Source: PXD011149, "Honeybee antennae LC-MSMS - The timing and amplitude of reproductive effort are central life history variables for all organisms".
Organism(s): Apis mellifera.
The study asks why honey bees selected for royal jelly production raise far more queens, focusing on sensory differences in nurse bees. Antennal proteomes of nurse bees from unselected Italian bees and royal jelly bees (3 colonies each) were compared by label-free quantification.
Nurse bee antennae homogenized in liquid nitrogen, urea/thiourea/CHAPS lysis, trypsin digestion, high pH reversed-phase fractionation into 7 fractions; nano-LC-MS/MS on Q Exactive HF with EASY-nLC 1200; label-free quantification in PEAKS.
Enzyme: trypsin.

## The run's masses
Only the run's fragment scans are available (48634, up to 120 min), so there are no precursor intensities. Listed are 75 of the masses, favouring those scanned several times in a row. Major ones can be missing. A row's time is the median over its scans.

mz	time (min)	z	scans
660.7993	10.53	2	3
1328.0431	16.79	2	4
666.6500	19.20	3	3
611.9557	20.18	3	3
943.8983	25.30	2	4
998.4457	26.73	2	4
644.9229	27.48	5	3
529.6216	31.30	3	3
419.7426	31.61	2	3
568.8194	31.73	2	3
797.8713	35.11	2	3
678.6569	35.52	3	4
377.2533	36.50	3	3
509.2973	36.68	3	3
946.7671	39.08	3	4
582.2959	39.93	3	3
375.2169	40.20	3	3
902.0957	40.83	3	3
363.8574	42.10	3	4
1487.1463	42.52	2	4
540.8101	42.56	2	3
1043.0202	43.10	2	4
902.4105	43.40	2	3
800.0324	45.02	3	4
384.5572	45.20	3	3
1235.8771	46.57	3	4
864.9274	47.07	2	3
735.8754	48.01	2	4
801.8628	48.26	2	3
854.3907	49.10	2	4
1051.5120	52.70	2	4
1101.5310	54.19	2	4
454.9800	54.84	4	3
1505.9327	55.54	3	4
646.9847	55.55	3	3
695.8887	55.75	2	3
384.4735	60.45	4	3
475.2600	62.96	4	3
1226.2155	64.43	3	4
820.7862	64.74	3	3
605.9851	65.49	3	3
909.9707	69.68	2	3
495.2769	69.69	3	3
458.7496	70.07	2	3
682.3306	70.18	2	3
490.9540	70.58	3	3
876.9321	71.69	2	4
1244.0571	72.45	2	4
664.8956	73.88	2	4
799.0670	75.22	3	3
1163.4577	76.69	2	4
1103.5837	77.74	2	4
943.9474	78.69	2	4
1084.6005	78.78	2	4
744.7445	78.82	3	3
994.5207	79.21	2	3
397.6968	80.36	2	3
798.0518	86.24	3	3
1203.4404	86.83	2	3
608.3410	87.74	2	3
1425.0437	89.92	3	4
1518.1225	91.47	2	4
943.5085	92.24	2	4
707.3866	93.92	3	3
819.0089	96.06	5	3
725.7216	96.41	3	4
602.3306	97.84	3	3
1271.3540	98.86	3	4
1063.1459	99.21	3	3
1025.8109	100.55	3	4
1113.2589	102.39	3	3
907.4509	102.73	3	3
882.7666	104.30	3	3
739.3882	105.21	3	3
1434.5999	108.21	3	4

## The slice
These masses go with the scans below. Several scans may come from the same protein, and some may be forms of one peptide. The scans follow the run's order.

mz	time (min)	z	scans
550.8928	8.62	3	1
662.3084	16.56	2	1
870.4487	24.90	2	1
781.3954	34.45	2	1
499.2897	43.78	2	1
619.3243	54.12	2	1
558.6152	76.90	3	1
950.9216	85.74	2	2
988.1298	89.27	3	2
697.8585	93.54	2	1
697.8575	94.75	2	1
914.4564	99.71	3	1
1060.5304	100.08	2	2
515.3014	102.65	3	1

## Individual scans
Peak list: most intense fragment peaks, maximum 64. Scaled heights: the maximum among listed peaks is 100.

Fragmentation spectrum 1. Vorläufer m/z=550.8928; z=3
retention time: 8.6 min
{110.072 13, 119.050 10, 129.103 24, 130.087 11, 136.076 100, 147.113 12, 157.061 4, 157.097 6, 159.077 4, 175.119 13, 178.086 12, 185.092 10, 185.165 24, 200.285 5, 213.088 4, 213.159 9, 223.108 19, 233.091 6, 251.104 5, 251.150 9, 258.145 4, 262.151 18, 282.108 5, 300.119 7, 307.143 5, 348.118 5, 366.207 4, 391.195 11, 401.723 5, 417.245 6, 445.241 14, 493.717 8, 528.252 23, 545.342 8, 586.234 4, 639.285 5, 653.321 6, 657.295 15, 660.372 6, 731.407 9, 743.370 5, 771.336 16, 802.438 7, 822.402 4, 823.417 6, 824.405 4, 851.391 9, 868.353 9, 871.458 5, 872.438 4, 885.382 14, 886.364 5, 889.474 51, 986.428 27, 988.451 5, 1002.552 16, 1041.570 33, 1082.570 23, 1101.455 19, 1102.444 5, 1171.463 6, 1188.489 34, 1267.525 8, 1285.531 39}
Labelled peaks: [(175.119, "y1+ +R"), (262.151, "y2+ +S"), (391.195, "y3+ +E"), (528.252, "y4+ +H"), (657.295, "y5+ +E"), (771.336, "y6+ +N"), (885.382, "y7+ +N"), (986.428, "y8+ +T"), (493.717, "y8++"), (1101.455, "y9+ +D"), (1188.489, "y10+ +S"), (1285.531, "y11+ +P"), (251.104, "b2+ +YS"), (639.285, "y5-H2O+"), (868.353, "y7-NH3+"), (1171.463, "y10-NH3+"), (586.234, "y10-NH3++"), (1267.525, "y11-H2O+"), (233.091, "b2-H2O+"), (348.118, "b3-H2O+"), (223.108, "a2+"), (157.097, "internal-PS-CO"), (185.092, "internal-PS"), (213.088, "internal-DP"), (282.108, "internal-SDP-H2O"), (300.119, "internal-SDP"), (110.072, "Imm-H"), (136.076, "Imm-Y")]
Rank 1: YSDPSDTNNEHESR [firm, 99%]
From: Ubiquitin carboxyl-terminal hydrolase (552324, A0A7M7R8P2)

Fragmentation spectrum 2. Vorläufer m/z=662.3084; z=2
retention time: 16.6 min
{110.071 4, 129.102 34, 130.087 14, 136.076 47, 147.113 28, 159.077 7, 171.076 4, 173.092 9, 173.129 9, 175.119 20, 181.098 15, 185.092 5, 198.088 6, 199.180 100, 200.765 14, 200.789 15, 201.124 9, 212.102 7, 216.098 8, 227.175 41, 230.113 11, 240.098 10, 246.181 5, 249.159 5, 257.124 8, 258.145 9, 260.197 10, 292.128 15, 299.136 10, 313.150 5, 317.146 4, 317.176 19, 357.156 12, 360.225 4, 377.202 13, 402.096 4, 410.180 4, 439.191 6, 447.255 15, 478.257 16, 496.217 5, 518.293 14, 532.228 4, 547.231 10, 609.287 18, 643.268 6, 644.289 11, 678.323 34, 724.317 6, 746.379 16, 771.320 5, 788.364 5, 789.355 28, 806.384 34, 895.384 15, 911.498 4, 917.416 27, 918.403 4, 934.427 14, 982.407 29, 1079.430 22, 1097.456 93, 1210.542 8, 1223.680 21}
Labelled peaks: [(147.113, "y1+ +K"), (377.202, "y3+ +TE"), (478.257, "y4+ +T"), (609.287, "y5+ +M"), (724.317, "y6+ +D"), (895.384, "y8+ +GN"), (982.407, "y9+ +S"), (1097.456, "y10+ +D"), (1210.542, "y11+ +L"), (227.175, "b2+ +LL"), (129.102, "y1-H2O+"), (130.087, "y1-NH3+"), (258.145, "y2-H2O+"), (439.191, "y8-H2O++"), (1079.430, "y10-H2O+"), (199.180, "a2+")]
Rank 1: LLDSGNDMTTEK [firm, 99%]
From: ethanolamine-phosphate cytidylyltransferase (551931, A0A7M7R868)
Another precursor seems to contribute: ILYQQC(+57.02)ASNVK (2+), giving y2+ 246.181, y3+ 360.225, y4+ 447.255, b4+ 518.293, y6+ 678.323, b6+ 806.384

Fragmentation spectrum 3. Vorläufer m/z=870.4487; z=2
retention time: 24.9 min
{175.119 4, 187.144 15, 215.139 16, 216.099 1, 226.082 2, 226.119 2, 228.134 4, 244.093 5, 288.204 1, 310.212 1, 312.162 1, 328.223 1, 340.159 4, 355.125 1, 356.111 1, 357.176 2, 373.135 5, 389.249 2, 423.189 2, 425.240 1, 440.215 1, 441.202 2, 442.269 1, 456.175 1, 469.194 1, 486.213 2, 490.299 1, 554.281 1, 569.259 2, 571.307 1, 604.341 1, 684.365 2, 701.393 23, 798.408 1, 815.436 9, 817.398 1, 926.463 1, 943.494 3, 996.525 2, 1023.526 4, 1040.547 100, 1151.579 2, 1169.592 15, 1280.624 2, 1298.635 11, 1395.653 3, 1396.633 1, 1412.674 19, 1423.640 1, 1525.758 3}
Labelled peaks: [(175.119, "y1+ +R"), (288.204, "y2+ +I"), (389.249, "y3+ +T"), (490.299, "y4+ +T"), (604.341, "y5+ +N"), (701.393, "y6+ +P"), (815.436, "y7+ +N"), (943.494, "y8+ +Q"), (1040.547, "y9+ +P"), (1169.592, "y10+ +E"), (1298.635, "y11+ +E"), (1412.674, "y12+ +N"), (1525.758, "y13+ +I"), (215.139, "b2+ +TL"), (328.223, "b3+ +I"), (442.269, "b4+ +N"), (571.307, "b5+ +E"), (684.365, "y6-NH3+"), (798.408, "y7-NH3+"), (926.463, "y8-NH3+"), (1023.526, "y9-NH3+"), (1151.579, "y10-H2O+"), (1280.624, "y11-H2O+"), (1395.653, "y12-NH3+"), (310.212, "b3-H2O+"), (425.240, "b4-NH3+"), (554.281, "b5-NH3+"), (187.144, "a2+"), (216.099, "internal-NT"), (226.082, "internal-NE-H2O"), (226.119, "internal-PQ"), (228.134, "internal-IN"), (244.093, "internal-NE"), (340.159, "internal-PQN"), (355.125, "internal-NEE-H2O"), (357.176, "internal-INE"), (373.135, "internal-NEE")]
Rank 1: TLINEEPQNPNTTIR [firm, 99%]
From: V-type proton ATPase subunit a (LOC412810, A0A7M7IGA6)

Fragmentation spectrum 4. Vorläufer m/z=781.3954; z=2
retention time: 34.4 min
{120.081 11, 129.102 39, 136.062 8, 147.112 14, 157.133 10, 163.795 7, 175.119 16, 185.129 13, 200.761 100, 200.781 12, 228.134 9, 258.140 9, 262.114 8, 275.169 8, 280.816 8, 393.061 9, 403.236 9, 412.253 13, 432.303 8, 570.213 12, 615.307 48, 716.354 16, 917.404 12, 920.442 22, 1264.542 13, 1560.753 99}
Labelled peaks: [(147.112, "y1+ +K"), (275.169, "y2+ +Q"), (615.307, "y5+ +PDQ"), (716.354, "y6+ +T"), (920.442, "y8+ +GF"), (185.129, "b2+ +LA"), (129.102, "y1-H2O+"), (258.140, "y2-NH3+"), (157.133, "a2+"), (120.081, "Imm-F")]
Rank 1: LAIGTADGFTPDQQK [firm, 99%]
From: Ubiquitin carboxyl-terminal hydrolase (552324, A0A7M7R8P2)

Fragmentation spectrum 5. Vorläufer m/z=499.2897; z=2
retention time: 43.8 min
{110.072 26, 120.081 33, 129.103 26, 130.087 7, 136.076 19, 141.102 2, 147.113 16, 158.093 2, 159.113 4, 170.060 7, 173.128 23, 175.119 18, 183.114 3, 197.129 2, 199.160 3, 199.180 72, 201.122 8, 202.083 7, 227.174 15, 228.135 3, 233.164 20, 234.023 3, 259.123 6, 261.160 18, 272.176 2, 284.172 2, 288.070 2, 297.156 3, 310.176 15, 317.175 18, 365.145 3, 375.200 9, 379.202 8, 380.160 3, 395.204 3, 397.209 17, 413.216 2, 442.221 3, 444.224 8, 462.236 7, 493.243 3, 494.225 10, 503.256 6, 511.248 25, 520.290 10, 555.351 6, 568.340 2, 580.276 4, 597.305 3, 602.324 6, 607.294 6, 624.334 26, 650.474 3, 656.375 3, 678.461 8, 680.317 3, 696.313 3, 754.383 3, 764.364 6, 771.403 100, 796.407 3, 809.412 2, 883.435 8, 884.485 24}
Labelled peaks: [(147.113, "y1+ +K"), (310.176, "y2+ +Y"), (397.209, "y3+ +S"), (511.248, "y4+ +N"), (624.334, "y5+ +L"), (771.403, "y6+ +F"), (884.485, "y7+ +I"), (227.174, "b2+ +II"), (129.103, "y1-H2O+"), (130.087, "y1-NH3+"), (379.202, "y3-H2O+"), (493.243, "y4-H2O+"), (494.225, "y4-NH3+"), (754.383, "y6-NH3+"), (199.180, "a2+"), (202.083, "internal-NS"), (228.135, "internal-LN"), (233.164, "internal-IF-CO"), (261.160, "internal-IF"), (365.145, "internal-NSY"), (375.200, "internal-FLN"), (462.236, "internal-FLNS"), (120.081, "Imm-F"), (136.076, "Imm-Y")]
Rank 1: IIFLNSYK [firm, 99%]
From: V-type proton ATPase subunit a (LOC412810, A0A7M7IGA6)

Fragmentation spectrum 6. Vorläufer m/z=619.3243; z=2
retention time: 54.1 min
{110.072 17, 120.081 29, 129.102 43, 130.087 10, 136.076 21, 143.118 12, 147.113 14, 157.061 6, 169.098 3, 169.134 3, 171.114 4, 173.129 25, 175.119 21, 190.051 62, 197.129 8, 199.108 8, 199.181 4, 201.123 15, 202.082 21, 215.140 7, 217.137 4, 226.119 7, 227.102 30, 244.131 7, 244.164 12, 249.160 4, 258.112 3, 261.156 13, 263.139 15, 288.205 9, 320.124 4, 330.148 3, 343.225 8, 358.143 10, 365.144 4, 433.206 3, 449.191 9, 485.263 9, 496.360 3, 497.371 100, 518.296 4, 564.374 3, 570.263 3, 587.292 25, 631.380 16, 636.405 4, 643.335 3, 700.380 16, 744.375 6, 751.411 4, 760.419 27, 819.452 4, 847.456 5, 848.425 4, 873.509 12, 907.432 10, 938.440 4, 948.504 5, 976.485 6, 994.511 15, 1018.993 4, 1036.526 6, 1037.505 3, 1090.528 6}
Labelled peaks: [(175.119, "y1+ +R"), (288.205, "y2+ +L"), (518.296, "y4+ +TE"), (631.380, "y5+ +L"), (760.419, "y6+ +E"), (873.509, "y7+ +L"), (202.082, "b2+ +SN"), (365.144, "b3+ +Y"), (136.076, "Imm-Y")]
Rank 1: SNYLELTELR [good, 95%]
From: V-type proton ATPase subunit a (LOC412810, A0A7M7IGA6)

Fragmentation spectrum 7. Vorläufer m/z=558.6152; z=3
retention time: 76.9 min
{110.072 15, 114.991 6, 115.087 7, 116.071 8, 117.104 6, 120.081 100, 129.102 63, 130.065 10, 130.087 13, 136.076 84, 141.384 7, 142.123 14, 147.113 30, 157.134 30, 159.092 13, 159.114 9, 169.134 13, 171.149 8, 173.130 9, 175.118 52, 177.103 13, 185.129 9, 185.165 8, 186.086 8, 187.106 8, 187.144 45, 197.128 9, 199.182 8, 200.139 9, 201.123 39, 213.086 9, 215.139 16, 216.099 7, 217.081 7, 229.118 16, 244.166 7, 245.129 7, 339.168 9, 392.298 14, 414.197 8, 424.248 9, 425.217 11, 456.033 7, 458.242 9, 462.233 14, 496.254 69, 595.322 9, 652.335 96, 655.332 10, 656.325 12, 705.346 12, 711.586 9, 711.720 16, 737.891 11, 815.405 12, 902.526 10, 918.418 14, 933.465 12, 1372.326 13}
Labelled peaks: [(175.118, "y1+ +R"), (425.217, "y3+ +SY"), (496.254, "y4+ +A"), (595.322, "y5+ +V"), (652.335, "y6+ +G"), (815.405, "y7+ +Y"), (177.103, "a2+"), (201.123, "internal-ID-CO"), (229.118, "internal-ID"), (120.081, "Imm-F"), (136.076, "Imm-Y")]
Rank 1: GFQNLIDAYGVASYR [good, 90%]
From: V-type proton ATPase subunit a (LOC412810, A0A7M7IGA6)

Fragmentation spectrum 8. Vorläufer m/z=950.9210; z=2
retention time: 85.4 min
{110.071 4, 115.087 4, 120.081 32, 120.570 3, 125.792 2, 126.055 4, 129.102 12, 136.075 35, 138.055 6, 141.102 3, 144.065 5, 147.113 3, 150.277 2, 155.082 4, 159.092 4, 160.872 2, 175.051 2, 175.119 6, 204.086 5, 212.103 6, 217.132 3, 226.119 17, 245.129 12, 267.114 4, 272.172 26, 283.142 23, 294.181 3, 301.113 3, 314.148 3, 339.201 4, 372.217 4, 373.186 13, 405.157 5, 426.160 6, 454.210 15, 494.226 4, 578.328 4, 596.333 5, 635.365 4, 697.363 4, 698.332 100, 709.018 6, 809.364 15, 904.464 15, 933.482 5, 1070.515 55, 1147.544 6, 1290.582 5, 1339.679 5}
Labelled peaks: [(147.113, "y1+ +K"), (294.181, "y2+ +F"), (454.210, "y3+ +C(+57.02)"), (698.332, "y5+ +PF"), (1070.515, "y8+ +PFQ"), (1290.582, "y10+ +GY"), (426.160, "b3+ +FYD"), (129.102, "y1-H2O+"), (809.364, "y6-NH3+"), (283.142, "a2+"), (217.132, "internal-PF-CO"), (226.119, "internal-QP"), (245.129, "internal-PF"), (301.113, "internal-DGQ"), (373.186, "internal-PFQ"), (405.157, "internal-PFC(+57.02)"), (120.081, "Imm-F"), (136.075, "Imm-Y")]
Rank 1: FYDGQGYPFQPFC(+57.02)FK [firm, 99%]
From: V-type proton ATPase subunit a (LOC412810, A0A7M7IGA6)

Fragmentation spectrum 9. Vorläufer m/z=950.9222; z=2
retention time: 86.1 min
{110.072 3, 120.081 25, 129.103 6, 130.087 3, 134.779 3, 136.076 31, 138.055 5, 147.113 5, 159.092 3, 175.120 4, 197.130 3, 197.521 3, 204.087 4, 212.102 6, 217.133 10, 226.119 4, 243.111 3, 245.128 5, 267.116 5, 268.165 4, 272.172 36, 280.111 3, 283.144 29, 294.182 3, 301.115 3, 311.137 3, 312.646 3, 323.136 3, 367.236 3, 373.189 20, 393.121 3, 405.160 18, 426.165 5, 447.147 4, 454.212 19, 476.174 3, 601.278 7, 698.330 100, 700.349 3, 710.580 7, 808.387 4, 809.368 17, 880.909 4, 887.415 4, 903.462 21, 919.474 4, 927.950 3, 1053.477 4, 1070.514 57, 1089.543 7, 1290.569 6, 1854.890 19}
The same precursor as scan 8. The peaks in common include that scan's b3+, y1+, y2+, y3+, y5+ and y8+.
Labelled peaks: [(147.113, "y1+ +K"), (294.182, "y2+ +F"), (454.212, "y3+ +C(+57.02)"), (601.278, "y4+ +F"), (698.330, "y5+ +P"), (1070.514, "y8+ +PFQ"), (311.137, "b2+ +FY"), (426.165, "b3+ +D"), (129.103, "y1-H2O+"), (130.087, "y1-NH3+"), (809.368, "y6-NH3+"), (1053.477, "y8-NH3+"), (283.144, "a2+"), (217.133, "internal-PF-CO"), (226.119, "internal-QP"), (243.111, "internal-GQG"), (245.128, "internal-PF"), (301.115, "internal-DGQ"), (373.189, "internal-PFQ"), (405.160, "internal-PFC(+57.02)"), (120.081, "Imm-F"), (136.076, "Imm-Y")]
Rank 1: FYDGQGYPFQPFC(+57.02)FK [firm, 99%]
From: V-type proton ATPase subunit a (LOC412810, A0A7M7IGA6)

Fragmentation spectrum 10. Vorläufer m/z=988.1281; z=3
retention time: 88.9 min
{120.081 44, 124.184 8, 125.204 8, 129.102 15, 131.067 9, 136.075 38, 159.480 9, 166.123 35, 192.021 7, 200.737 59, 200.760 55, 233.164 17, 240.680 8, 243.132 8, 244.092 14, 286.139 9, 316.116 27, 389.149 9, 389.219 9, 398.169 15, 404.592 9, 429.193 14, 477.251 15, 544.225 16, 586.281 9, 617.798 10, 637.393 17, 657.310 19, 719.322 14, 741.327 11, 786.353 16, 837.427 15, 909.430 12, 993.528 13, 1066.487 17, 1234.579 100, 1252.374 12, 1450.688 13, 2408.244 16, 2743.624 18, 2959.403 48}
Labelled peaks: [(477.251, "y4+"), (837.427, "y7+ +FNV"), (1066.487, "y9+ +ND"), (1234.579, "y11+ +PA"), (617.798, "y11++"), (1450.688, "y13+ +TD"), (719.322, "b7+"), (129.102, "y1-H2O+"), (233.164, "a2+"), (244.092, "internal-DGA"), (286.139, "internal-IDG"), (389.219, "internal-QIF"), (398.169, "internal-DPAN"), (120.081, "Imm-F"), (136.075, "Imm-Y")]
Rank 1: FIDGASQIFQQNYTDPANDFNVQMAK [tentative, 60%]
From: Ubiquitin carboxyl-terminal hydrolase (552324, A0A7M7R8P2), if the peptide is right

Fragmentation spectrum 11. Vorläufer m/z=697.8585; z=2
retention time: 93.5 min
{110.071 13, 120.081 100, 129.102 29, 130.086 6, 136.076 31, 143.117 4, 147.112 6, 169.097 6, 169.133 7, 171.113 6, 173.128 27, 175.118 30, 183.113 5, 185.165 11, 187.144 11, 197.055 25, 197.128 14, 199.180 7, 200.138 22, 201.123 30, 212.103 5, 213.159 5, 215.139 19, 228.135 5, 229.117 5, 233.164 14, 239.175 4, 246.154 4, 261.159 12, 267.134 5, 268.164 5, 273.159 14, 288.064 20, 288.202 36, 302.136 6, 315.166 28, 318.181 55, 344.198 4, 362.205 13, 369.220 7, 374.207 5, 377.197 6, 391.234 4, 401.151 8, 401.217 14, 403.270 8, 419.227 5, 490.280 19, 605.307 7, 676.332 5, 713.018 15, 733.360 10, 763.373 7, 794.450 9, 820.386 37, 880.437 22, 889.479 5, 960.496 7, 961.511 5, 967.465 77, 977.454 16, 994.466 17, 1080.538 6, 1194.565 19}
Labelled peaks: [(175.118, "y1+ +R"), (288.202, "y2+ +I"), (676.332, "y5+ +SWD"), (763.373, "y6+ +S"), (820.386, "y7+ +G"), (967.465, "y8+ +F"), (1080.538, "y9+ +I"), (201.123, "b2+ +SI"), (315.166, "b3+ +N"), (183.113, "b2-H2O+"), (173.128, "a2+"), (318.181, "internal-IFG"), (120.081, "Imm-F")]
Rank 1: SINIFGSSWDIR [firm, 99%]
From: V-type proton ATPase subunit a (LOC412810, A0A7M7IGA6)

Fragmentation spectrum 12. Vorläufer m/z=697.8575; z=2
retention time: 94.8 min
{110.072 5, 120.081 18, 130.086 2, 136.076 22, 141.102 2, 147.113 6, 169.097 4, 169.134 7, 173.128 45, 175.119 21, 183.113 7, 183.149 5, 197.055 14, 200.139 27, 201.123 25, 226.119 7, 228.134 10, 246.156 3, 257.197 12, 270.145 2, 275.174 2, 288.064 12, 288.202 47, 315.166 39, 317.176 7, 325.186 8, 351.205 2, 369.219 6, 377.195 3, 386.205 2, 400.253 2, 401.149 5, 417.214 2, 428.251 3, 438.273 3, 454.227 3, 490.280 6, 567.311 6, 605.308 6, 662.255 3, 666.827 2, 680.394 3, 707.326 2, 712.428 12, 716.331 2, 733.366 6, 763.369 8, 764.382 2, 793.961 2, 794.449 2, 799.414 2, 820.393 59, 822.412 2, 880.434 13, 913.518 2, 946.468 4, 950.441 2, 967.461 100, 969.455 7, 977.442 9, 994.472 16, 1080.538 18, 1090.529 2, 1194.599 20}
Same precursor as scan 11. The peaks in common include scan 11's b2+, b3+, y1+, y2+, y6+, y7+, y8+ and y9+.
Labelled peaks: [(175.119, "y1+ +R"), (288.202, "y2+ +I"), (763.369, "y6+"), (820.393, "y7+ +G"), (967.461, "y8+ +F"), (1080.538, "y9+ +I"), (1194.599, "y10+ +N"), (201.123, "b2+ +SI"), (315.166, "b3+ +N"), (428.251, "b4+ +I"), (386.205, "y3-NH3+"), (950.441, "y8-NH3+"), (183.113, "b2-H2O+"), (173.128, "a2+"), (400.253, "a4+"), (200.139, "internal-IN-CO"), (228.134, "internal-IN"), (120.081, "Imm-F")]
Rank 1: SINIFGSSWDIR [firm, 99%]
From: V-type proton ATPase subunit a (LOC412810, A0A7M7IGA6)

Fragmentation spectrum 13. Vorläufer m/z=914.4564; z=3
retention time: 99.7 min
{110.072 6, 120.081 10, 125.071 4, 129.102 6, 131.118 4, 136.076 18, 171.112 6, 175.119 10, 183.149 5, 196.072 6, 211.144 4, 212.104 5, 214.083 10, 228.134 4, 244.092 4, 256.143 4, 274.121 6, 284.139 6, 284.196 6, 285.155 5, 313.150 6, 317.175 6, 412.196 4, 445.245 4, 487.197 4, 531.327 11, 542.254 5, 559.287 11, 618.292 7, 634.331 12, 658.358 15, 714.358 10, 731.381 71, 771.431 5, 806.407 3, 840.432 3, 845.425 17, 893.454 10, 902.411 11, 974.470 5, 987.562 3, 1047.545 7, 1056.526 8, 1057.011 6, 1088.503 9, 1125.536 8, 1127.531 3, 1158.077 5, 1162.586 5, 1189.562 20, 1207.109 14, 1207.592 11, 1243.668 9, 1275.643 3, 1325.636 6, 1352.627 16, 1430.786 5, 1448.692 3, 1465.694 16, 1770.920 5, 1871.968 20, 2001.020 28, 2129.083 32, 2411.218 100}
Labelled peaks: [(175.119, "y1+ +R"), (634.331, "y5+"), (731.381, "y6+ +P"), (845.425, "y7+ +N"), (974.470, "y8+ +E"), (1088.503, "y9+ +N"), (1189.562, "y10+ +T"), (1352.627, "y11+ +Y"), (1465.694, "y12+ +I"), (274.121, "b2+ +LC(+57.02)"), (618.292, "b6+"), (1275.643, "b12+"), (714.358, "y6-NH3+"), (1448.692, "y12-NH3+"), (487.197, "b5-H2O+"), (445.245, "internal-IPSF"), (559.287, "internal-PSFLN"), (658.358, "internal-PSFLNV"), (120.081, "Imm-F"), (136.076, "Imm-Y")]
Rank 1: LC(+57.02)GSSIPSFLNVIYTNENPPTFNR with an M+1 precursor [good, 90%]
From: V-type proton ATPase subunit a (LOC412810, A0A7M7IGA6)

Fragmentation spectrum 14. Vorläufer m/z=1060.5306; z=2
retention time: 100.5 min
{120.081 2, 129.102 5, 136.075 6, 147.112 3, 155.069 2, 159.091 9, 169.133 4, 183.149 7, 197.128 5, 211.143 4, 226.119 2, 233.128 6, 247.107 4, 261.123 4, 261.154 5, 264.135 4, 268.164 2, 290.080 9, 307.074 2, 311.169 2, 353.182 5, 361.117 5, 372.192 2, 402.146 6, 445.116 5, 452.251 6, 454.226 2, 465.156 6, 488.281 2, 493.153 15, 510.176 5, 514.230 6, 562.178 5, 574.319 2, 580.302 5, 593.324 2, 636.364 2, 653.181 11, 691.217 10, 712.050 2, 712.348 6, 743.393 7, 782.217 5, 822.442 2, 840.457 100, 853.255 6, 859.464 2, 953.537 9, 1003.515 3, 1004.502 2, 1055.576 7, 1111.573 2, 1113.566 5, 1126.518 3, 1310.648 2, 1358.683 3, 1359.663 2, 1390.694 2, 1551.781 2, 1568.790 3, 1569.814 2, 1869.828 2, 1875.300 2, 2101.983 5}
Labelled peaks: [(147.112, "y1+ +K"), (261.154, "y2+ +N"), (574.319, "y5+ +LAE"), (859.464, "y7+ +WV"), (1055.576, "y9+ +PV"), (1358.683, "y12+ +GMD"), (1568.790, "y14+ +PL"), (129.102, "y1-H2O+"), (372.192, "y3-H2O+"), (1551.781, "y14-NH3+"), (264.135, "a2+"), (136.075, "Imm-Y"), (159.091, "Imm-W")]
Rank 1: QYPYPLGMDPVWVLAENK [good, 90%]
From: V-type proton ATPase subunit a (LOC412810, A0A7M7IGA6)

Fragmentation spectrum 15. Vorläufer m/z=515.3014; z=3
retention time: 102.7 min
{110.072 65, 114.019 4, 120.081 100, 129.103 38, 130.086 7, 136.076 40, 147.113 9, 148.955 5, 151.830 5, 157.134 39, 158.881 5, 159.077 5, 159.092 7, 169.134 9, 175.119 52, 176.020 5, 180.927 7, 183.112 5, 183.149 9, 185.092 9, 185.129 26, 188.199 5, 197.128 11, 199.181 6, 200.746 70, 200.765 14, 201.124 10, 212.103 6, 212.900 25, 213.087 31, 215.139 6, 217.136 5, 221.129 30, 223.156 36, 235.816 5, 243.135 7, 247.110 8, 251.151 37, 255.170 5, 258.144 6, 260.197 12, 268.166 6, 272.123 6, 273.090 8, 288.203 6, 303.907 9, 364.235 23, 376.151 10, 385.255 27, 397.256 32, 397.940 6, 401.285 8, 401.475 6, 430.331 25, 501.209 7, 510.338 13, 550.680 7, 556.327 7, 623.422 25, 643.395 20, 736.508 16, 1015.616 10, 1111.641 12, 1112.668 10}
Labelled peaks: [(147.113, "y1+ +K"), (260.197, "y2+ +L"), (397.256, "y3+ +H"), (510.338, "y4+ +I"), (623.422, "y5+ +L"), (736.508, "y6+ +L"), (1111.641, "y9+ +PDY"), (556.327, "y9++"), (185.129, "b2+ +LA"), (129.103, "y1-H2O+"), (130.086, "y1-NH3+"), (268.166, "b3-H2O+"), (157.134, "a2+"), (364.235, "internal-LIH"), (376.151, "internal-PDY"), (110.072, "Imm-H"), (120.081, "Imm-F"), (136.076, "Imm-Y")]
Rank 1: LATFPDYLLIHLK [firm, 99%]
From: Ubiquitin carboxyl-terminal hydrolase (552324, A0A7M7R8P2)

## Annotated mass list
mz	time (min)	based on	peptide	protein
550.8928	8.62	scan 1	YSDPSDTNNEHESR	Ubiquitin carboxyl-terminal hydrolase (A0A7M7R8P2)
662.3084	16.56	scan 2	LLDSGNDMTTEK	ethanolamine-phosphate cytidylyltransferase (A0A7M7R868)
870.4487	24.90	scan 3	TLINEEPQNPNTTIR	V-type proton ATPase subunit a (A0A7M7IGA6)
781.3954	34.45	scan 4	LAIGTADGFTPDQQK	Ubiquitin carboxyl-terminal hydrolase (A0A7M7R8P2)
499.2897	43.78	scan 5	IIFLNSYK	V-type proton ATPase subunit a (A0A7M7IGA6)
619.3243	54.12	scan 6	SNYLELTELR	V-type proton ATPase subunit a (A0A7M7IGA6)
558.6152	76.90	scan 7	GFQNLIDAYGVASYR	V-type proton ATPase subunit a (A0A7M7IGA6)
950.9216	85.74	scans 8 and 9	FYDGQGYPFQPFC(+57.02)FK	V-type proton ATPase subunit a (A0A7M7IGA6)
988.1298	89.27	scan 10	FIDGASQIFQQNYTDPANDFNVQMAK (uncertain)	Ubiquitin carboxyl-terminal hydrolase (A0A7M7R8P2), if the peptide is right
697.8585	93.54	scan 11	SINIFGSSWDIR	V-type proton ATPase subunit a (A0A7M7IGA6)
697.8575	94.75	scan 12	SINIFGSSWDIR	V-type proton ATPase subunit a (A0A7M7IGA6)
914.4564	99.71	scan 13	LC(+57.02)GSSIPSFLNVIYTNENPPTFNR with an M+1 precursor	V-type proton ATPase subunit a (A0A7M7IGA6)
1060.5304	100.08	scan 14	QYPYPLGMDPVWVLAENK	V-type proton ATPase subunit a (A0A7M7IGA6)
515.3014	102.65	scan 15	LATFPDYLLIHLK	Ubiquitin carboxyl-terminal hydrolase (A0A7M7R8P2)

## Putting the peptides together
- Scans 1, 4 and 15: 3 peptides of Ubiquitin carboxyl-terminal hydrolase (552324, A0A7M7R8P2). These scans cover residues 91-105, 381-394 and 549-561 of its 802 residues. Scan 10 may belong here too.
- Scans 3, 5, 6, 7, 8, 9, 11, 12, 13 and 14: 8 peptides of V-type proton ATPase subunit a (LOC412810, A0A7M7IGA6). These scans cover residues 121-130, 163-177, 355-378, 385-399, 483-494, 517-542 and 823-837 of its 847 residues.